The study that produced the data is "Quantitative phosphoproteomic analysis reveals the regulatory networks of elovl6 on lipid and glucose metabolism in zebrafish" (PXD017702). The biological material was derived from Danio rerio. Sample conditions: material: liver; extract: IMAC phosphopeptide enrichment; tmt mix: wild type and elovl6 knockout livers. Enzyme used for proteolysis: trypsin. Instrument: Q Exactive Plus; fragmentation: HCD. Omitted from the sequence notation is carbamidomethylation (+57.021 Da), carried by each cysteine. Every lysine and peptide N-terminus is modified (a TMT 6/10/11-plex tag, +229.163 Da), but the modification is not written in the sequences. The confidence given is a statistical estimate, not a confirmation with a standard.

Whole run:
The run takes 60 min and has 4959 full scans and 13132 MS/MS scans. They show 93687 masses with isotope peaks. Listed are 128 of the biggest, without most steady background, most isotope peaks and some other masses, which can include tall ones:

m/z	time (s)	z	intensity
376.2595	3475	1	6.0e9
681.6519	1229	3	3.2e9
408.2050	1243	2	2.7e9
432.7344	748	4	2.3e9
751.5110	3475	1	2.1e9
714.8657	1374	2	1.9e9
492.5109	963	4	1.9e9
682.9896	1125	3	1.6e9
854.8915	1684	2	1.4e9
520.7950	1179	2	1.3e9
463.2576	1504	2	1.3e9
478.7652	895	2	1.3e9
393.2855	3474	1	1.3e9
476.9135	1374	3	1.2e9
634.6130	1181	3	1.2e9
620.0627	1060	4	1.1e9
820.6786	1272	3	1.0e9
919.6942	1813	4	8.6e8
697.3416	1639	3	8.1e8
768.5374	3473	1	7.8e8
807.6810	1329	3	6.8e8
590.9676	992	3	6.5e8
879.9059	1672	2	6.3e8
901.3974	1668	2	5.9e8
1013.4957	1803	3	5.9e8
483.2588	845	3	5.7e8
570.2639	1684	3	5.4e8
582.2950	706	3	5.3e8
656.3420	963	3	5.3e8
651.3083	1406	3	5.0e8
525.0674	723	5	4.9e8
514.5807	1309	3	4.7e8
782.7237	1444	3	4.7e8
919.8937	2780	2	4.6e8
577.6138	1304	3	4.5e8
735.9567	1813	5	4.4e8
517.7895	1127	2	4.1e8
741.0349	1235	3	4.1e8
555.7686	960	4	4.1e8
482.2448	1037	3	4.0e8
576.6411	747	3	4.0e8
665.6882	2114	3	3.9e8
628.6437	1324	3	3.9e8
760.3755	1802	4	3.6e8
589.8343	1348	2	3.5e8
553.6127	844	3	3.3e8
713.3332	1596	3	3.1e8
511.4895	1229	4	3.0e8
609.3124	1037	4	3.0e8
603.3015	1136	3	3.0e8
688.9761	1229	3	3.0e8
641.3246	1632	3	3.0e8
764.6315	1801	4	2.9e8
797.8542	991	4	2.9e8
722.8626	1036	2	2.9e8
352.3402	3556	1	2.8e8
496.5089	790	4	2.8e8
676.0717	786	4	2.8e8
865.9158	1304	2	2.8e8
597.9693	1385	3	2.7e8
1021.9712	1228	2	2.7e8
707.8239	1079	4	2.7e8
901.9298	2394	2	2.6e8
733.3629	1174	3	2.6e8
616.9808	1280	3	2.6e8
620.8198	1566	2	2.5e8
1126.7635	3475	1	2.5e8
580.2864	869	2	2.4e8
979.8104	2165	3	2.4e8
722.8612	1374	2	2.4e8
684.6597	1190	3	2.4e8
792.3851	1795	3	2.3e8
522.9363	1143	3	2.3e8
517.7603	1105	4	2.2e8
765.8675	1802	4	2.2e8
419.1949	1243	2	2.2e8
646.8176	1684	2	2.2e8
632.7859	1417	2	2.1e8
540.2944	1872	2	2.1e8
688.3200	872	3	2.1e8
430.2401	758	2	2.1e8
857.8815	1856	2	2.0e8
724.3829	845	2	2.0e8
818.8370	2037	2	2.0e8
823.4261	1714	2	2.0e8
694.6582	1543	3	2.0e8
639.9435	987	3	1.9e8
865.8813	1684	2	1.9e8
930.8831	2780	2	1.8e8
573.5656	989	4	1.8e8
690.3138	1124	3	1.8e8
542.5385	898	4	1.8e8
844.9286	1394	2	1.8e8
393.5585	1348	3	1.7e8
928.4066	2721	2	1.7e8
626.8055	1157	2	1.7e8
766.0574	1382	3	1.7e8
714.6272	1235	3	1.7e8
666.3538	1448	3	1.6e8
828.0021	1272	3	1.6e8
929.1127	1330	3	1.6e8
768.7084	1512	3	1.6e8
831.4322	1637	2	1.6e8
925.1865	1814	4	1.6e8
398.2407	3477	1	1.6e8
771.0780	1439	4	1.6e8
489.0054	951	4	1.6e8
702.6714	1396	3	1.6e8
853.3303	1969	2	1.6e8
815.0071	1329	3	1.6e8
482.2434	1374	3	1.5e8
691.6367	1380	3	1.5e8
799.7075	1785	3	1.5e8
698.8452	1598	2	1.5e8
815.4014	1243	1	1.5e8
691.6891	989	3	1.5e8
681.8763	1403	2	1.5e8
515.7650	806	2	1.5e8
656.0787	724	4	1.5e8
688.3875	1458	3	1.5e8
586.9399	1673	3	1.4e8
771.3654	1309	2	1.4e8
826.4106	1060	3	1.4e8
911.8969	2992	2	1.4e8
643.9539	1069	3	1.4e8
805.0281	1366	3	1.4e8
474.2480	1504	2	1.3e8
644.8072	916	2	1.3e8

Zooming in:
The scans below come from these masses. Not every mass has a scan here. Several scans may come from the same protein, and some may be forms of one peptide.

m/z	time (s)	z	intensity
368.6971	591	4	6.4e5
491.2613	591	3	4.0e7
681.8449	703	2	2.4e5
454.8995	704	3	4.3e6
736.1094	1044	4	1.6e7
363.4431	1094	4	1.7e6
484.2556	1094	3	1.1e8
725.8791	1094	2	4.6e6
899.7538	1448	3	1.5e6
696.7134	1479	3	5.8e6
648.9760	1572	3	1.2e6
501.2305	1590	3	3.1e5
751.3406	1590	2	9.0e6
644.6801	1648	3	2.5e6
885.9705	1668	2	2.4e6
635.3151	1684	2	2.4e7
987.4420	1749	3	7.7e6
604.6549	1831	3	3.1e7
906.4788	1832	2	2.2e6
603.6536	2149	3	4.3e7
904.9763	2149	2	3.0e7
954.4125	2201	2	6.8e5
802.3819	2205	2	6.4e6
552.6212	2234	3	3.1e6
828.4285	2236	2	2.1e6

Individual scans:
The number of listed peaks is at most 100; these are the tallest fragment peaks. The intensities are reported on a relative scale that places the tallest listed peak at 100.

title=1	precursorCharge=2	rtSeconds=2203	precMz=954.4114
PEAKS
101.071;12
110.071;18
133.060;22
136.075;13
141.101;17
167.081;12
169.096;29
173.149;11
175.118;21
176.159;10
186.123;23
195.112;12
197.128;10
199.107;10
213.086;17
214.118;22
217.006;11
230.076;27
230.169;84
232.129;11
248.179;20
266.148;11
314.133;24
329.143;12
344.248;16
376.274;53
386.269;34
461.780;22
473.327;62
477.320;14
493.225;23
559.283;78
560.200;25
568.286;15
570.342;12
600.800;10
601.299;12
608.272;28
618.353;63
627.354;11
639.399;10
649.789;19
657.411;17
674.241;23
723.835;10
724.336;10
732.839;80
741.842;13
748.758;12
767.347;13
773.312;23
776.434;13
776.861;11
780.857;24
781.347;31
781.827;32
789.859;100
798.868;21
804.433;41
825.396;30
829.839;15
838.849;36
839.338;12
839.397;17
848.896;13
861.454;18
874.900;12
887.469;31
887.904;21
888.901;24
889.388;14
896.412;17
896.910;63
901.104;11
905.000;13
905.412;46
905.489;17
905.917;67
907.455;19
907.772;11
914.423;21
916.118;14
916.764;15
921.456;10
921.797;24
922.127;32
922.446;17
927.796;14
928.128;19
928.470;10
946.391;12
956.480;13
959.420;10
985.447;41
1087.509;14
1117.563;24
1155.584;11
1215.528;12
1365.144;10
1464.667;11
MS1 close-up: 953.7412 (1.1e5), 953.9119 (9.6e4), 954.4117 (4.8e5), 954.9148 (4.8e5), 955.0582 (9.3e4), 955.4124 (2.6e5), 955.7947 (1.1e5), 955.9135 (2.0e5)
Shortlist: unidentified

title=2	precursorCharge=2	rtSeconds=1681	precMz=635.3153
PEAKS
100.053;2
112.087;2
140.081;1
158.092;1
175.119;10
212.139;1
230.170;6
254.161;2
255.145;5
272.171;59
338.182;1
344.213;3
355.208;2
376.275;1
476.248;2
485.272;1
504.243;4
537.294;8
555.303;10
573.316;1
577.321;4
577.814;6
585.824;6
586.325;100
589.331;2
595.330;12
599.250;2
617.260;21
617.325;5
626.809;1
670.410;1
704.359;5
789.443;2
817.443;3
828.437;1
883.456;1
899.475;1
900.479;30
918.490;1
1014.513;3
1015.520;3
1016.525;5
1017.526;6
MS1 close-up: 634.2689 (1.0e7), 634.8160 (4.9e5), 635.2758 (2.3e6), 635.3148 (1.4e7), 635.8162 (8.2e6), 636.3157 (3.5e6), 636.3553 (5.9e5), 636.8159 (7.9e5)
Shortlist:
1) NCISLT[Phospho]PR [99%]
Protein: FHF complex subunit HOOK-interacting protein 1B (fhip1b, B0V207)
Assigned peaks:
- 586.325: parent-H3PO4^2
- 272.171: y2
- 900.479: b6-H3PO4
- 175.119: y1
- 230.170: cleaved tag
- 704.359: b4
- 255.145: y2-NH3
- 617.325: b3
- 504.243: b2
- 344.213: b1
- 817.443: b5
- 589.331: a3
- 254.161: y2-H2O
- 355.208: y3-H3PO4
- 112.087: imm(R-NH3)
- 476.248: a2
- 789.443: a5
- 828.437: y7-H3PO4
- 158.092: y1-NH3

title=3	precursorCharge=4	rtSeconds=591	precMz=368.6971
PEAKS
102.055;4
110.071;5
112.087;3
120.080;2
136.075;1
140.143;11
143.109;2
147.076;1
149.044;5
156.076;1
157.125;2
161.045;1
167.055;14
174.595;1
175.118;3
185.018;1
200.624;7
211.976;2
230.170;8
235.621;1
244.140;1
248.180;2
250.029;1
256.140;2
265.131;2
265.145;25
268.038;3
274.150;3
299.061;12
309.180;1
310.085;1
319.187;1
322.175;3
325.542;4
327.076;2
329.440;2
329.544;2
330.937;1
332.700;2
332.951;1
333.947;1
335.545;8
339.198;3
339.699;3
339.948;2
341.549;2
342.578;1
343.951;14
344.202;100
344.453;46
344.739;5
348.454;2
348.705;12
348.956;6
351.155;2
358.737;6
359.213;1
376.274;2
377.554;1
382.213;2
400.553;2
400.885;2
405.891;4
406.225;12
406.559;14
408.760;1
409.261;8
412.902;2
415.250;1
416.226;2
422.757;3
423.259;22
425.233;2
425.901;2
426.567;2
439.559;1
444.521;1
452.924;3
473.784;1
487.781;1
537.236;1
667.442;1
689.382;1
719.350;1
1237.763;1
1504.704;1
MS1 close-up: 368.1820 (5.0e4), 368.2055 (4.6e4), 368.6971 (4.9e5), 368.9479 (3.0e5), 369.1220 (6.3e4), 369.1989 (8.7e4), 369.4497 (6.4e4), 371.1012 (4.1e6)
Shortlist:
1) EKEERS[Phospho]R [75%]
Protein: Eukaryotic translation initiation factor 4 gamma 1-like isoform X1 (eif4g1b, A0AC58HE06), if the peptide is right
Assigned peaks:
- 344.202: parent-H3PO4^4
- 344.453: parent-H3PO4^4 M+1
- 265.145: y4-H3PO4^2
- 423.259: b3^2
- 230.170: cleaved tag
- 200.624: y3-H3PO4^2
- 358.737: b2^2
- 102.055: imm(E)
- 112.087: imm(R-NH3)
- 175.118: y1
- 244.140: y2-H3PO4
- 377.554: b5^3
- 487.781: b4^2
- 359.213: b1

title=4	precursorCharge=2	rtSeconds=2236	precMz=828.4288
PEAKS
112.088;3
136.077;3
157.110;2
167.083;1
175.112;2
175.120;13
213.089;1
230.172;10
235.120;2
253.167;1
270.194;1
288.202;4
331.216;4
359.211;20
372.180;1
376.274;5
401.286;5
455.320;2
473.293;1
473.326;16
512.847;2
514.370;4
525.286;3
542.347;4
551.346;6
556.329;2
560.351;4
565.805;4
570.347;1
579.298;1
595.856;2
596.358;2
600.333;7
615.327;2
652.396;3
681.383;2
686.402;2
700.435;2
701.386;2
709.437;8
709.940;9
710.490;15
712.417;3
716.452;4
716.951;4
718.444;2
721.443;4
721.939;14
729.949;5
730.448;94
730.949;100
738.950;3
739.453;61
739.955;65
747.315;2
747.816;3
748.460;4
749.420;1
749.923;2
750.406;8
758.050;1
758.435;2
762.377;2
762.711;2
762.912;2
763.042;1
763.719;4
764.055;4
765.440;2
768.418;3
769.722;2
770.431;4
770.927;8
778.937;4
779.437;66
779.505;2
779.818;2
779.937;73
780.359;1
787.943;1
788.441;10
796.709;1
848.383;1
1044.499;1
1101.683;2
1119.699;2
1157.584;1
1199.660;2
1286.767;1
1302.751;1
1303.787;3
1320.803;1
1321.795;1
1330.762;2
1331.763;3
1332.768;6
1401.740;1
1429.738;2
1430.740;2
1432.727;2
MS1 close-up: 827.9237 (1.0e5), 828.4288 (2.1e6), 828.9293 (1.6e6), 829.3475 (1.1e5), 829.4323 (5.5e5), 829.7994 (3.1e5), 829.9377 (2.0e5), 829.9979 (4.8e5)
Shortlist:
1) EPS[Phospho]RS[Phospho]PVLILR [98%]
Protein: Protein SON isoform X1 (sonb, A0A8N7UR74)
Assigned peaks:
- 779.937: parent-H3PO4^2 M+1
- 779.437: parent-H3PO4^2
- 359.211: b1
- 710.490: y6
- 175.120: y1
- 230.172: cleaved tag
- 600.333: y10-H3PO4^2
- 401.286: y3
- 514.370: y4
- 331.216: a1
- 288.202: y2
- 525.286: b3-H3PO4
- 1199.660: y10-H3PO4
- 681.383: b4-H3PO4
- 157.110: y1-H2O
- 779.505: y7-H3PO4
- 848.383: b5-H3PO4
- 579.298: b8-H3PO4^2
- 270.194: y2-H2O
- 1044.499: b7-H3PO4
- 1157.584: b8-H3PO4

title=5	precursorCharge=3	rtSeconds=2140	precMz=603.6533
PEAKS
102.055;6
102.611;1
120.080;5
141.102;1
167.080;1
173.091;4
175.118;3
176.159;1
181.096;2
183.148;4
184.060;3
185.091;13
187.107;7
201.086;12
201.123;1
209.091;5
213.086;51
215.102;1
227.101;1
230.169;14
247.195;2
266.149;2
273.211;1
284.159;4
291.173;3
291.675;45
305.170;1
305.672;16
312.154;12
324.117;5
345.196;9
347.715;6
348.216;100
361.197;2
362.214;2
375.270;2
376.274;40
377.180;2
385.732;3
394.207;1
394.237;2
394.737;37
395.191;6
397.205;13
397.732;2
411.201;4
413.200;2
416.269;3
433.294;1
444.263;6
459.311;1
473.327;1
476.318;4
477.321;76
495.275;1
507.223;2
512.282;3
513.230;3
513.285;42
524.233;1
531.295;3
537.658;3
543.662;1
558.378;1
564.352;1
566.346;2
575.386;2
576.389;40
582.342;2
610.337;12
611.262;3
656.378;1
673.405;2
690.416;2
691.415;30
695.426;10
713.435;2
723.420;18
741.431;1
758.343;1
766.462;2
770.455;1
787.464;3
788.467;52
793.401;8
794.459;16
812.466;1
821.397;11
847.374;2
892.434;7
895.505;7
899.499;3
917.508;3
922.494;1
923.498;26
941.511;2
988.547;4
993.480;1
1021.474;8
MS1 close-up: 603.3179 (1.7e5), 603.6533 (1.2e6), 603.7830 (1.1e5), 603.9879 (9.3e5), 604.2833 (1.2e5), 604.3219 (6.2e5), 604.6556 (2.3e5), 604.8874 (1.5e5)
Shortlist:
1) DVS[Phospho]PIAEPDVTK [99%]
Protein: Eukaryotic translation initiation factor 4 gamma 1-like isoform X1 (eif4g1b, A0AC58HE06)
Assigned peaks:
- 477.321: y2
- 788.467: y5
- 213.086: int PD
- 513.285: b3-H3PO4
- 576.389: y3
- 376.274: y1
- 394.737: y5^2
- 691.415: y4
- 923.498: b7-H3PO4
- 723.420: b5-H3PO4
- 794.459: b6-H3PO4
- 230.169: cleaved tag
- 185.091: int PD-CO
- 201.086: int AE
- 312.154: int PDV
- 610.337: b4-H3PO4
- 821.397: b5
- 345.196: b1
- 793.401: a5
- 1021.474: b7
- 892.434: b6
- 187.107: int DV-CO
- 444.263: b2
- 102.055: imm(E)
- 209.091: int EP-H2O
- 988.547: y7
- 173.091: int AE-CO
- 611.262: b3
- 899.499: y6-H2O
- 917.508: y6
- 385.732: y5-H2O^2
- 416.269: a2
- 413.200: int PDVT
- 673.405: y4-H2O
- 993.480: a7
- 215.102: int DV
- 459.311: y2-H2O
- 201.123: int VT
- 770.455: y5-H2O
- 227.101: int EP
- 558.378: y3-H2O

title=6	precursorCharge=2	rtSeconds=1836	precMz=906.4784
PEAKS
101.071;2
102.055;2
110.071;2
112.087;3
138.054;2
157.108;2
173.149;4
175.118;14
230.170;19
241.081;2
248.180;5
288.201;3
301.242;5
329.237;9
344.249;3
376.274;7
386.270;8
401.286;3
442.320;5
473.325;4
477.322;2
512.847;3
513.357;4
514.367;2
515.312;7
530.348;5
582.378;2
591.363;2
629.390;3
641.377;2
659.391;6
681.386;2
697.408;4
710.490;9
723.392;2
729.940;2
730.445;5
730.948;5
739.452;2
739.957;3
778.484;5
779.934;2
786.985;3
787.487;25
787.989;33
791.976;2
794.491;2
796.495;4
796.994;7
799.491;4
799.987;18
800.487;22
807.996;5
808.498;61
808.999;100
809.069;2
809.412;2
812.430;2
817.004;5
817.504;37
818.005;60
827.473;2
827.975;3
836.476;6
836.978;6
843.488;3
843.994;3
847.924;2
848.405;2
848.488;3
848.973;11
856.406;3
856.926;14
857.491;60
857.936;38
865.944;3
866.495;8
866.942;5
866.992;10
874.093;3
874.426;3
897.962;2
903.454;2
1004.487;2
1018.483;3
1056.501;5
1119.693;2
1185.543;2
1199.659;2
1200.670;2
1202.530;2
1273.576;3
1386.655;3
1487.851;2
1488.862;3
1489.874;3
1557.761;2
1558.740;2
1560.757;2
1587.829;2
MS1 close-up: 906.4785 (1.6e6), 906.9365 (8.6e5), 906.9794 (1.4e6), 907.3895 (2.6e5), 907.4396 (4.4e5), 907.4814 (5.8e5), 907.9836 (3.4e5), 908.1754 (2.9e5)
Against scan 4, the neutral mass is about 156.10 Da heavier. Recurring here: that scan's y1, y2, y3, y4 and y6. Shifted by that mass: that scan's b1 to 515.312 (b2 here).
Shortlist:
1) REPS[Phospho]RS[Phospho]PVLILR [90%]
Protein: Protein SON isoform X1 (sonb, A0A8N7UR74)
Assigned peaks:
- 857.491: parent-H3PO4^2
- 230.170: cleaved tag
- 175.118: y1
- 710.490: y6
- 386.270: b1
- 515.312: b2
- 112.087: imm(R-NH3)
- 401.286: y3
- 288.201: y2
- 681.386: b4-H3PO4
- 1200.670: y10-H3PO4 M+1
- 157.108: y1-H2O
- 1004.487: b6-H3PO4
- 1199.659: y10-H3PO4
- 897.962: parent-NH3^2
- 102.055: imm(E)
- 514.367: y4

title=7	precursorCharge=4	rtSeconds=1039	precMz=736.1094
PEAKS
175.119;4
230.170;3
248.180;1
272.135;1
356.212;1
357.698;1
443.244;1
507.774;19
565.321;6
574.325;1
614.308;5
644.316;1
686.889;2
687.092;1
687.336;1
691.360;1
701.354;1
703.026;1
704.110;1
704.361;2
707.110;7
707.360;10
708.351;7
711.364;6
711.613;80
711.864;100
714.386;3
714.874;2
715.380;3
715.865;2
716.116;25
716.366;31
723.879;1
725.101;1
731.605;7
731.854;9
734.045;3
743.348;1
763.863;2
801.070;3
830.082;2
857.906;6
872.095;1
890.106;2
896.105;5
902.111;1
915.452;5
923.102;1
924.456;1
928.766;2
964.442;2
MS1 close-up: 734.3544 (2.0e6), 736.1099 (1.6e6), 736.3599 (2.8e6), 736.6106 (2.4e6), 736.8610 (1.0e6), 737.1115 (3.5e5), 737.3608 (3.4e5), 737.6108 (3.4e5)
Shortlist:
1) GS[Phospho]SGGSGAKPSDSAQDSGRPNTLNR [55%]
2) GSS[Phospho]GGSGAKPSDSAQDSGRPNTLNR [20%]
3) GSSGGS[Phospho]GAKPSDSAQDSGRPNTLNR [15%]
Too few site-determining ions to place the modification firmly.
Protein: Eukaryotic translation initiation factor 4 gamma 1-like isoform X1 (eif4g1b, A0AC58HE06)
Assigned peaks, assuming the first:
- 711.864: parent-H3PO4^4 M+1
- 711.613: parent-H3PO4^4
- 507.774: y9^2
- 731.854: parent-NH3^4
- 731.605: parent-H2O^4
- 708.351: y13^2
- 857.906: y16^2
- 565.321: b9-H3PO4^2
- 915.452: b16-H3PO4^2
- 614.308: b9^2
- 175.119: y1
- 230.170: cleaved tag
- 714.386: y6
- 801.070: y22^3
- 734.045: y19^3
- 715.380: b12-H3PO4^2 M+1
- 714.874: b12-H3PO4^2
- 964.442: b16^2
- 830.082: y23^3
- 763.863: b12^2
- 356.212: b2-H3PO4
- 443.244: b3-H3PO4
- 691.360: y17^3
- 644.316: b6-H3PO4
- 743.348: b19^3
- 272.135: y2-NH3
- 357.698: y6^2
- 923.102: b24^3

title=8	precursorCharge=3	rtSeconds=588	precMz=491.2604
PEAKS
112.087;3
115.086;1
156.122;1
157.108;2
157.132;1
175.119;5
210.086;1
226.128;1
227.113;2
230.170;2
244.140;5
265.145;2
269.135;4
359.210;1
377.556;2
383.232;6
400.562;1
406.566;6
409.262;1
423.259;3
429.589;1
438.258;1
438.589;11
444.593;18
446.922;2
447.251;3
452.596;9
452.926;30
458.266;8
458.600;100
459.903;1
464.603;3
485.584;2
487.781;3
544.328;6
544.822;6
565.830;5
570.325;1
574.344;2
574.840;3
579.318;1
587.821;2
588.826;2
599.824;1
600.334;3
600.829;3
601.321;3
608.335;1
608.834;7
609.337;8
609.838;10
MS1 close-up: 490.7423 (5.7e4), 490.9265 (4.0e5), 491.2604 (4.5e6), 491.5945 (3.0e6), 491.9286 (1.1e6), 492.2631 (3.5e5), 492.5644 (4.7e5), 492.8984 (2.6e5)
Shortlist:
1) EKEERS[Phospho]R [70%]
Protein: Eukaryotic translation initiation factor 4 gamma 1-like isoform X1 (eif4g1b, A0AC58HE06), if the peptide is right
Assigned peaks:
- 458.600: parent-H3PO4^3
- 175.119: y1
- 565.830: b5^2
- 244.140: y2-H3PO4
- 487.781: b4^2
- 112.087: imm(R-NH3)
- 423.259: b3^2
- 600.334: b6-H3PO4^2
- 230.170: cleaved tag
- 157.108: y1-H2O
- 265.145: y4-H3PO4^2
- 485.584: parent-NH3^3
- 359.210: b1

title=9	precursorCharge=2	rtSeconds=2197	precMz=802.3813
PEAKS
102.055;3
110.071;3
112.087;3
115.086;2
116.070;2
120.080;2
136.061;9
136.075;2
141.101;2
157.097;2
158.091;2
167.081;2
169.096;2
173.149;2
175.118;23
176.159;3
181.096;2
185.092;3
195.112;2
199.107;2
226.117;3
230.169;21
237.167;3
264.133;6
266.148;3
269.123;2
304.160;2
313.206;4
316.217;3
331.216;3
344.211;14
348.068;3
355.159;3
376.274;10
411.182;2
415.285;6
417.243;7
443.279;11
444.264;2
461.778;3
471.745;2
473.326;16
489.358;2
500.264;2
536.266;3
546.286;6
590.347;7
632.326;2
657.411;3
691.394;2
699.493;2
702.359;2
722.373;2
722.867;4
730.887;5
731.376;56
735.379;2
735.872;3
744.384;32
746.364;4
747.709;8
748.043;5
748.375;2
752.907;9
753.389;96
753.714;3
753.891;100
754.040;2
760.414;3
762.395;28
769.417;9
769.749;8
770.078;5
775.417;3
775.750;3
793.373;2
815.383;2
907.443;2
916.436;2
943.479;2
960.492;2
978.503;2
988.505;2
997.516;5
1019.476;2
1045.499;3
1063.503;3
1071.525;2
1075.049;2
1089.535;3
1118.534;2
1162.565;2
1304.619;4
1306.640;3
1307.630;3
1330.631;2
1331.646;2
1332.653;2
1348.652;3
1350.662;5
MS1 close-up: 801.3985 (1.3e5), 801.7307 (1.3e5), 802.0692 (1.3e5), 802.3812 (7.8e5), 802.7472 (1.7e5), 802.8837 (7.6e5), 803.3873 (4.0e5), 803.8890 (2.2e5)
Shortlist:
1) NVFTS[Phospho]AEELER [98%]
Protein: Protein eva-1 homolog A (Eva1a, Q08CB3)
Assigned peaks:
- 753.891: parent-H3PO4^2 M+1
- 753.389: parent-H3PO4^2
- 175.118: y1
- 230.169: cleaved tag
- 344.211: b1
- 443.279: b2
- 590.347: b3
- 417.243: y3
- 546.286: y4
- 415.285: a2
- 746.364: y6
- 760.414: b5-H3PO4
- 112.087: imm(R-NH3)
- 1063.503: y9-H3PO4
- 102.055: imm(E)
- 316.217: a1
- 1089.535: b8-H3PO4
- 916.436: y8-H3PO4
- 691.394: b4
- 815.383: y7-H3PO4
- 158.091: y1-NH3
- 120.080: imm(F)
- 960.492: b7-H3PO4
- 1162.565: y10-H3PO4
- 304.160: y2
- 793.373: parent-H2O^2

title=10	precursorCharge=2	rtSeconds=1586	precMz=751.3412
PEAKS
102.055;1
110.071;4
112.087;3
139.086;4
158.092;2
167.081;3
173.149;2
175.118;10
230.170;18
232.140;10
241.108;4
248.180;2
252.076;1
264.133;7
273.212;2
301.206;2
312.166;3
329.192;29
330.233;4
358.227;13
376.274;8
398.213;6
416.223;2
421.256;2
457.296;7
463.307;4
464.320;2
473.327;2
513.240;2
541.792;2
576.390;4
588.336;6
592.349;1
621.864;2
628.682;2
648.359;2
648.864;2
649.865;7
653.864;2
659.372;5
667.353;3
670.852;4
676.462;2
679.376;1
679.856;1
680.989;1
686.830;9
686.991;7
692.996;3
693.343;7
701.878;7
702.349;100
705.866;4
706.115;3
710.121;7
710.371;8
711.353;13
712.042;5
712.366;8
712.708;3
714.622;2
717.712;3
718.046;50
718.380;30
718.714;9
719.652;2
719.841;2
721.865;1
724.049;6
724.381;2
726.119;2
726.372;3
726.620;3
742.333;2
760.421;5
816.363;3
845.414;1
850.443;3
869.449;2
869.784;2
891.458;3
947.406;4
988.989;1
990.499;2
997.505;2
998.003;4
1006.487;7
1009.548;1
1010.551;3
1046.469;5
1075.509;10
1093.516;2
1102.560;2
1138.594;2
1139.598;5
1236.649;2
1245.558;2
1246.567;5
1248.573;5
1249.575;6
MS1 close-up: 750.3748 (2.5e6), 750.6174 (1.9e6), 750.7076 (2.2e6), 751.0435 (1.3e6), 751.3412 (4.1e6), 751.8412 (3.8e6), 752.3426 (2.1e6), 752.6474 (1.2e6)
Shortlist:
1) QVMATMDS[Phospho]PGR [99%]
Protein: Uncharacterized protein (LOC100330243, A0AC58IFG1)
Assigned peaks:
- 702.349: parent-H3PO4^2
- 329.192: y3
- 230.170: cleaved tag
- 358.227: b1
- 175.118: y1
- 232.140: y2
- 1075.509: b8-H3PO4
- 457.296: b2
- 1006.487: b7
- 398.213: y4-H3PO4
- 588.336: b3
- 1046.469: y10-H3PO4
- 659.372: b4
- 760.421: b5
- 947.406: y9-H3PO4
- 330.233: a1
- 891.458: b6
- 312.166: y3-NH3
- 112.087: imm(R-NH3)
- 816.363: y8-H3PO4
- 158.092: y1-NH3
- 742.333: parent-H2O^2
- 513.240: y5-H3PO4

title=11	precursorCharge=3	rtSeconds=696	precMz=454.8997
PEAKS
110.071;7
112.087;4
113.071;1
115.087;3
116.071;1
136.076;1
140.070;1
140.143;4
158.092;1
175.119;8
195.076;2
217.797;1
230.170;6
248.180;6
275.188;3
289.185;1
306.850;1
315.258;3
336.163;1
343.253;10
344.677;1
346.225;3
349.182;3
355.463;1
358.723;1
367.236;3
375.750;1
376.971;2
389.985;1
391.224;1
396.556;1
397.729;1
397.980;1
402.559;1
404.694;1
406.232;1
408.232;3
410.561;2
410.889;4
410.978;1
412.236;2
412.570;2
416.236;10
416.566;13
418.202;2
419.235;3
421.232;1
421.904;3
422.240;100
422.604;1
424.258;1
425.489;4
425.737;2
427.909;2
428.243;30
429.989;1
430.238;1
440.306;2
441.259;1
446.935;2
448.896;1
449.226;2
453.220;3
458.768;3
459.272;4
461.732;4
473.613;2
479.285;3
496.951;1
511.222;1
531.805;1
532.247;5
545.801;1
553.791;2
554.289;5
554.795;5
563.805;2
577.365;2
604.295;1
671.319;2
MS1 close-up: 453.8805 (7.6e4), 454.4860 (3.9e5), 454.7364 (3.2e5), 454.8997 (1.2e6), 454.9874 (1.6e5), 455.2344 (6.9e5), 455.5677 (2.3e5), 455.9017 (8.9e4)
Shortlist:
1) LPHRNS[Phospho]SSR [95%]
Protein: Eukaryotic translation initiation factor 4 gamma 1-like isoform X1 (eif4g1b, A0AC58HE06)
Assigned peaks:
- 422.240: parent-H3PO4^3
- 343.253: b1
- 175.119: y1
- 110.071: imm(H)
- 230.170: cleaved tag
- 532.247: y5-H3PO4
- 461.732: y8-H3PO4^2
- 112.087: imm(R-NH3)
- 459.272: b6-H3PO4^2 M+1
- 458.768: b6-H3PO4^2
- 349.182: y3
- 367.236: b4^2
- 315.258: a1
- 449.226: parent-NH3^3
- 440.306: b2
- 577.365: b3
- 418.202: y4-H3PO4
- 358.723: b4-NH3^2
- 448.896: parent-H2O^3
- 344.677: y6-H3PO4^2
- 289.185: b3^2
- 545.801: b8-H3PO4^2
- 158.092: y1-NH3
- 424.258: b5^2

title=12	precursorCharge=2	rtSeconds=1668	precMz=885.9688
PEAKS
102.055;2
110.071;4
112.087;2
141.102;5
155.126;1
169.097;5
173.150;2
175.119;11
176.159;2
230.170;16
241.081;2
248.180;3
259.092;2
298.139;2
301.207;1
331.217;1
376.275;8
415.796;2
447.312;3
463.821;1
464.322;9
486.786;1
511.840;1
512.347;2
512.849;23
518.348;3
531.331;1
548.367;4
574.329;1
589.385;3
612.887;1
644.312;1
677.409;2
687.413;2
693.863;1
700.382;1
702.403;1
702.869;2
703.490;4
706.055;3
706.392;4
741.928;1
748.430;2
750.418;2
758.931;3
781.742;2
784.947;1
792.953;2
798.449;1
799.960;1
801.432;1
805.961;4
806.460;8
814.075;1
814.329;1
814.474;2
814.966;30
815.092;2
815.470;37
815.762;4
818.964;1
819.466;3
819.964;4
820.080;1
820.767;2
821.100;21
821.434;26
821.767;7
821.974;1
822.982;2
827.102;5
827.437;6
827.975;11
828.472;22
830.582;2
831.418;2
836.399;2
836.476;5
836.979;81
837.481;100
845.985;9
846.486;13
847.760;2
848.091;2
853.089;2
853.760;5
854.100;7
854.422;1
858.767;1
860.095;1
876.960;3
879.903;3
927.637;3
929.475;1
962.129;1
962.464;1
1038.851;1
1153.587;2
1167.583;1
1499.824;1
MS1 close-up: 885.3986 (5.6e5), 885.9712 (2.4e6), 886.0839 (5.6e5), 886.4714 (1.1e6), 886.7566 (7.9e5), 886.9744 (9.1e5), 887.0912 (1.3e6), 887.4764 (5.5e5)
Shortlist:
1) STITS[Phospho]REIQTAVR [55%]
2) STIT[Phospho]SREIQTAVR [30%]
3) S[Phospho]TITSREIQTAVR [10%]
Too few site-determining ions to place the modification firmly.
Protein: Histone cluster 1 H2A family member 4 (hist1h2a4, A0AC58IZF0) (or a close relative)
Assigned peaks, assuming the first:
- 837.481: parent-H3PO4^2 M+1
- 836.979: parent-H3PO4^2
- 230.170: cleaved tag
- 175.119: y1
- 876.960: parent-H2O^2
- 102.055: imm(E)
- 687.413: y6
- 112.087: imm(R-NH3)
- 798.449: y7-H2O
- 486.786: y8^2
- 574.329: y5
- 531.331: b3
- 700.382: b11-H3PO4^2

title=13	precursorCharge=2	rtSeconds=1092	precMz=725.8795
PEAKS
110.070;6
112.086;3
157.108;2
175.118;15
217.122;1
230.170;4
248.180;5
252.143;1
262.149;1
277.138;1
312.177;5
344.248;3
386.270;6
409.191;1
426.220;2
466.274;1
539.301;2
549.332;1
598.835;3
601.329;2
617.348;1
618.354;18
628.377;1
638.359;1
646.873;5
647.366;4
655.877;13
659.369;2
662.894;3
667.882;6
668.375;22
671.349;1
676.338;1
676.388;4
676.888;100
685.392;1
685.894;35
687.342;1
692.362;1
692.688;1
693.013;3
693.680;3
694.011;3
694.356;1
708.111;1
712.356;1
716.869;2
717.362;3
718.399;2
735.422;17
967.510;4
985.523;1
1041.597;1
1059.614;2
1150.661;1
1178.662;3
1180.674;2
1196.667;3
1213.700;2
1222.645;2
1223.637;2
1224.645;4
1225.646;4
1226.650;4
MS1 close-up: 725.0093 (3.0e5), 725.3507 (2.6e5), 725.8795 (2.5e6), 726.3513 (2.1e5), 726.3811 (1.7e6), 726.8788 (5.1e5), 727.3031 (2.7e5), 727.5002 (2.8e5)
Shortlist:
1) RYS[Phospho]PVLNHR [99%]
Protein: Uncharacterized protein (LOC100330243, A0AC58IFG1)
Assigned peaks:
- 676.888: parent-H3PO4^2
- 618.354: b3-H3PO4
- 735.422: y6
- 175.118: y1
- 110.070: imm(H)
- 386.270: b1
- 312.177: y2
- 230.170: cleaved tag
- 967.510: y8-H3PO4
- 112.086: imm(R-NH3)
- 717.362: parent-NH3^2
- 1178.662: b8-H3PO4
- 426.220: y3
- 716.869: parent-H2O^2
- 539.301: y4
- 157.108: y1-H2O
- 718.399: y6-NH3
- 1041.597: b7-H3PO4
- 549.332: b2
- 409.191: y3-NH3

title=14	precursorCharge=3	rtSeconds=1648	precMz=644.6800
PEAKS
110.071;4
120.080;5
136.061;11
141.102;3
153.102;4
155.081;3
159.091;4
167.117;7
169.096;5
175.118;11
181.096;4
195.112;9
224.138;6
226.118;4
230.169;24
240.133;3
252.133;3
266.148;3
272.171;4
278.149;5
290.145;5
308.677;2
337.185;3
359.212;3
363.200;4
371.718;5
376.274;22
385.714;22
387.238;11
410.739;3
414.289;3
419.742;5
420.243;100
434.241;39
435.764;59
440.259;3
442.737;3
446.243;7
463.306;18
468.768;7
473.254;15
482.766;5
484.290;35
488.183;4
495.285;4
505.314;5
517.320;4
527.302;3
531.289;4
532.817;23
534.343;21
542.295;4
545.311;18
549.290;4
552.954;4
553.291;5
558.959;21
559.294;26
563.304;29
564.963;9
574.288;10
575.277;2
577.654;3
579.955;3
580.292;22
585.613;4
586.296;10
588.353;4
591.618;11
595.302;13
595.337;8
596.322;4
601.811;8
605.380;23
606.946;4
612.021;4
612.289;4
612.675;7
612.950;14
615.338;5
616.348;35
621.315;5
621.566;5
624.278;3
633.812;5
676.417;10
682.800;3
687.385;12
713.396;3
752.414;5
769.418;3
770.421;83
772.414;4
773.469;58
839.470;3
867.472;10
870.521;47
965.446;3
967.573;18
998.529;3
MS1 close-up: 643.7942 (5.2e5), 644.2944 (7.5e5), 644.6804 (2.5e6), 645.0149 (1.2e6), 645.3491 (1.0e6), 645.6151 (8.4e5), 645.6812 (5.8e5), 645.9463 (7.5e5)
Shortlist:
1) ESVAAT[Phospho]PPPPAAASK [99%]
Protein: Eukaryotic translation initiation factor 4 gamma 1-like isoform X1 (eif4g1b, A0AC58HE06)
Assigned peaks:
- 770.421: b6-H3PO4
- 435.764: y7^2
- 773.469: y6
- 870.521: y7
- 434.241: int PPPAA
- 616.348: b4
- 484.290: y8^2
- 230.169: cleaved tag
- 532.817: y9^2
- 605.380: y4
- 376.274: y1
- 534.343: y3
- 545.311: b3
- 463.306: y2
- 967.573: y8
- 687.385: b5
- 387.238: y6^2
- 676.417: y5
- 867.472: b7-H3PO4
- 195.112: int PP
- 446.243: b2
- 167.117: int PP-CO
- 169.096: int PA
- 363.200: int PPPA
- 588.353: y4-NH3
- 517.320: a3
- 612.021: parent-H3PO4^3
- 531.289: int PPPPAA
- 359.212: b1
- 240.133: int PAA
- 266.148: int PPA
- 527.302: b3-H2O
- 965.446: b7
- 141.102: int PA-CO
- 337.185: int PPAA

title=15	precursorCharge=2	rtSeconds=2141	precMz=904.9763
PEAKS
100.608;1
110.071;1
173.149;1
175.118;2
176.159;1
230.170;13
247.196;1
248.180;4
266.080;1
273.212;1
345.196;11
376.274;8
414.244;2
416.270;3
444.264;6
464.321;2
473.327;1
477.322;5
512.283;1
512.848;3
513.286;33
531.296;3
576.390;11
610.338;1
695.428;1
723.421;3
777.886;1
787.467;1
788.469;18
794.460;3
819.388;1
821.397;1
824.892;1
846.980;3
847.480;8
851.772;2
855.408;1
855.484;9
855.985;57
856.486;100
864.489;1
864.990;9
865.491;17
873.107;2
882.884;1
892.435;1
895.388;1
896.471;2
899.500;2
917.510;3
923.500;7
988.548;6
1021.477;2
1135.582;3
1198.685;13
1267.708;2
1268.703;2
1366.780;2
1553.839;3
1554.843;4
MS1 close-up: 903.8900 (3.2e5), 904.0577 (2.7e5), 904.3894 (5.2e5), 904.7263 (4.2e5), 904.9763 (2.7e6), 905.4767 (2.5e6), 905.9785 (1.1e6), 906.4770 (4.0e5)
The same neutral mass as scan 5, at another charge and at about the same time. Recurring here: that scan's b6, b7, y1, y2, y3, y5, y6 and y7.
Shortlist:
1) DVS[Phospho]PIAEPDVTK [99%]
Protein: Eukaryotic translation initiation factor 4 gamma 1-like isoform X1 (eif4g1b, A0AC58HE06)
Assigned peaks:
- 856.486: parent-H3PO4^2 M+1
- 855.985: parent-H3PO4^2
- 513.286: b3-H3PO4
- 788.469: y5
- 1198.685: y9
- 230.170: cleaved tag
- 345.196: b1
- 576.390: y3
- 376.274: y1
- 923.500: b7-H3PO4
- 988.548: y7
- 444.264: b2
- 477.322: y2
- 917.510: y6
- 1135.582: b9-H3PO4
- 723.421: b5-H3PO4
- 416.270: a2
- 794.460: b6-H3PO4
- 1268.703: y10-H3PO4 M+1
- 1021.477: b7
- 1267.708: y10-H3PO4
- 899.500: y6-H2O
- 1366.780: y11-H3PO4
- 892.435: b6
- 821.397: b5
- 610.338: b4-H3PO4

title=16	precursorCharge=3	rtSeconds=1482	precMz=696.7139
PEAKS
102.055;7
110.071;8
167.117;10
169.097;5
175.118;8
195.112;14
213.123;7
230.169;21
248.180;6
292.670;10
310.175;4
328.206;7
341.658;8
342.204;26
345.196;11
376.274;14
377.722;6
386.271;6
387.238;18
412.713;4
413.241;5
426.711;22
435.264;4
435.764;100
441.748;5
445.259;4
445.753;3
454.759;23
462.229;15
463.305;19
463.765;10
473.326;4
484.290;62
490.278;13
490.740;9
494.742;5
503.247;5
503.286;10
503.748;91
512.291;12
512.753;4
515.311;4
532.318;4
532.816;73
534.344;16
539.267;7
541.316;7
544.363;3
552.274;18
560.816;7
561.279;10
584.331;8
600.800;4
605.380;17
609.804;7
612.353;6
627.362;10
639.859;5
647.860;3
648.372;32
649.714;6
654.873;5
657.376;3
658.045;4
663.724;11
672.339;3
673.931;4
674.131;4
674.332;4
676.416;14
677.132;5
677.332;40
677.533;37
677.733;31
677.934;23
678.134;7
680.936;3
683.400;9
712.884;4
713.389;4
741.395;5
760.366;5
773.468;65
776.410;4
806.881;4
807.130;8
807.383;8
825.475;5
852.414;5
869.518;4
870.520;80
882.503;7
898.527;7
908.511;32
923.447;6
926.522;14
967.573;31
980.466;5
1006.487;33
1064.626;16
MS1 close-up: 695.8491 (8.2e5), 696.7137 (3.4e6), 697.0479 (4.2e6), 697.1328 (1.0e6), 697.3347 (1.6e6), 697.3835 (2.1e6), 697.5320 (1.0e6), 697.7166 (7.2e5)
Compared with scan 14, this peptide measures about 156.10 Da heavier. The peaks in common include that scan's y5, y6, y6^2, y7, y7^2, y8, y8^2 and y9^2. Moved by the same mass: scan 14's b1 to 515.311 (b2 here).
Shortlist:
1) RES[Phospho]VAATPPPPAAASK [99%]
Protein: Eukaryotic translation initiation factor 4 gamma 1-like isoform X1 (eif4g1b, A0AC58HE06)
Assigned peaks:
- 435.764: y7^2
- 503.748: b7-H2O^2
- 870.520: y7
- 532.816: y9^2
- 773.468: y6
- 484.290: y8^2
- 1006.487: b7-H2O
- 967.573: y8
- 342.204: b4-H3PO4^2
- 426.711: b5^2
- 230.169: cleaved tag
- 463.305: y2
- 552.274: b8-H2O^2
- 387.238: y6^2
- 605.380: y4
- 534.344: y3
- 1064.626: y9
- 462.229: b6^2
- 195.112: int PP
- 926.522: b7-H3PO4
- 676.416: y5
- 376.274: y1
- 512.291: b8-H3PO4^2
- 167.117: int PP-CO
- 292.670: b3-H3PO4^2
- 463.765: b7-H3PO4^2
- 561.279: b8^2
- 683.400: b4-H3PO4
- 341.658: b3^2
- 584.331: b3-H3PO4
- 102.055: imm(E)
- 609.804: b9^2
- 560.816: b9-H3PO4^2
- 377.722: b5-H3PO4^2
- 923.447: b6
- 386.271: b1
- 825.475: b6-H3PO4
- 413.241: b6-H3PO4^2
- 852.414: b5
- 169.097: int PA
- 512.753: b7^2
- 600.800: b9-H2O^2
- 515.311: b2

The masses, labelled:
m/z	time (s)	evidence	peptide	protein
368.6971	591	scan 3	EKEERS[Phospho]R (uncertain)	eif4g1b, if the peptide is right
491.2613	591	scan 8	EKEERS[Phospho]R (uncertain)	eif4g1b, if the peptide is right
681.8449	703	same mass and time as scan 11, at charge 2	LPHRNS[Phospho]SSR	eif4g1b
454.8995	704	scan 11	LPHRNS[Phospho]SSR	eif4g1b
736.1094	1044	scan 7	GS[Phospho]SGGSGAKPSDSAQDSGRPNTLNR (site uncertain)	eif4g1b
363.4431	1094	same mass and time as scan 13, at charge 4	RYS[Phospho]PVLNHR	Uncharacterized protein (A0AC58IFG1)
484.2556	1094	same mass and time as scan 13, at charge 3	RYS[Phospho]PVLNHR	Uncharacterized protein (A0AC58IFG1)
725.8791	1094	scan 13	RYS[Phospho]PVLNHR	Uncharacterized protein (A0AC58IFG1)
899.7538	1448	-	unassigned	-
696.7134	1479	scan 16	RES[Phospho]VAATPPPPAAASK	eif4g1b
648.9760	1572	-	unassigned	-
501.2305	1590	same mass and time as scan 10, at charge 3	QVMATMDS[Phospho]PGR	Uncharacterized protein (A0AC58IFG1)
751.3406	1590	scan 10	QVMATMDS[Phospho]PGR	Uncharacterized protein (A0AC58IFG1)
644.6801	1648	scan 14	ESVAAT[Phospho]PPPPAAASK	eif4g1b
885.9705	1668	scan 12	STITS[Phospho]REIQTAVR (site uncertain)	hist1h2a4 (or a close relative)
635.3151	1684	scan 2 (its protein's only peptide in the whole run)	NCISLT[Phospho]PR	fhip1b (rests on one peptide)
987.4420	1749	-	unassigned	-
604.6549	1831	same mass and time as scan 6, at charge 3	REPS[Phospho]RS[Phospho]PVLILR	sonb
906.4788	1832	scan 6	REPS[Phospho]RS[Phospho]PVLILR	sonb
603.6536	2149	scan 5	DVS[Phospho]PIAEPDVTK	eif4g1b
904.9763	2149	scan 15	DVS[Phospho]PIAEPDVTK	eif4g1b
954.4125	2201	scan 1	unassigned	-
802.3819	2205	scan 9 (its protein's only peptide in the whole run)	NVFTS[Phospho]AEELER	Eva1a (rests on one peptide)
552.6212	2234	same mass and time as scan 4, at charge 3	EPS[Phospho]RS[Phospho]PVLILR	sonb
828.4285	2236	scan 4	EPS[Phospho]RS[Phospho]PVLILR	sonb

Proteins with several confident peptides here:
- Scans 4 and 6: 2 peptides of Protein SON isoform X1 (sonb, A0A8N7UR74). These scans cover residues 563-574 of its 1079 residues.
- Scans 5, 7, 11, 14, 15 and 16: 5 peptides of Eukaryotic translation initiation factor 4 gamma 1-like isoform X1 (eif4g1b, A0AC58HE06). These scans cover residues 370-381, 1169-1193, 1217-1225 and 1311-1326 of its 1693 residues. Scans 3 and 8 may belong here too.
- Scans 10 and 13: 2 peptides of Uncharacterized protein (LOC100330243, A0AC58IFG1). These scans cover residues 415-425 and 428-436 of its 897 residues.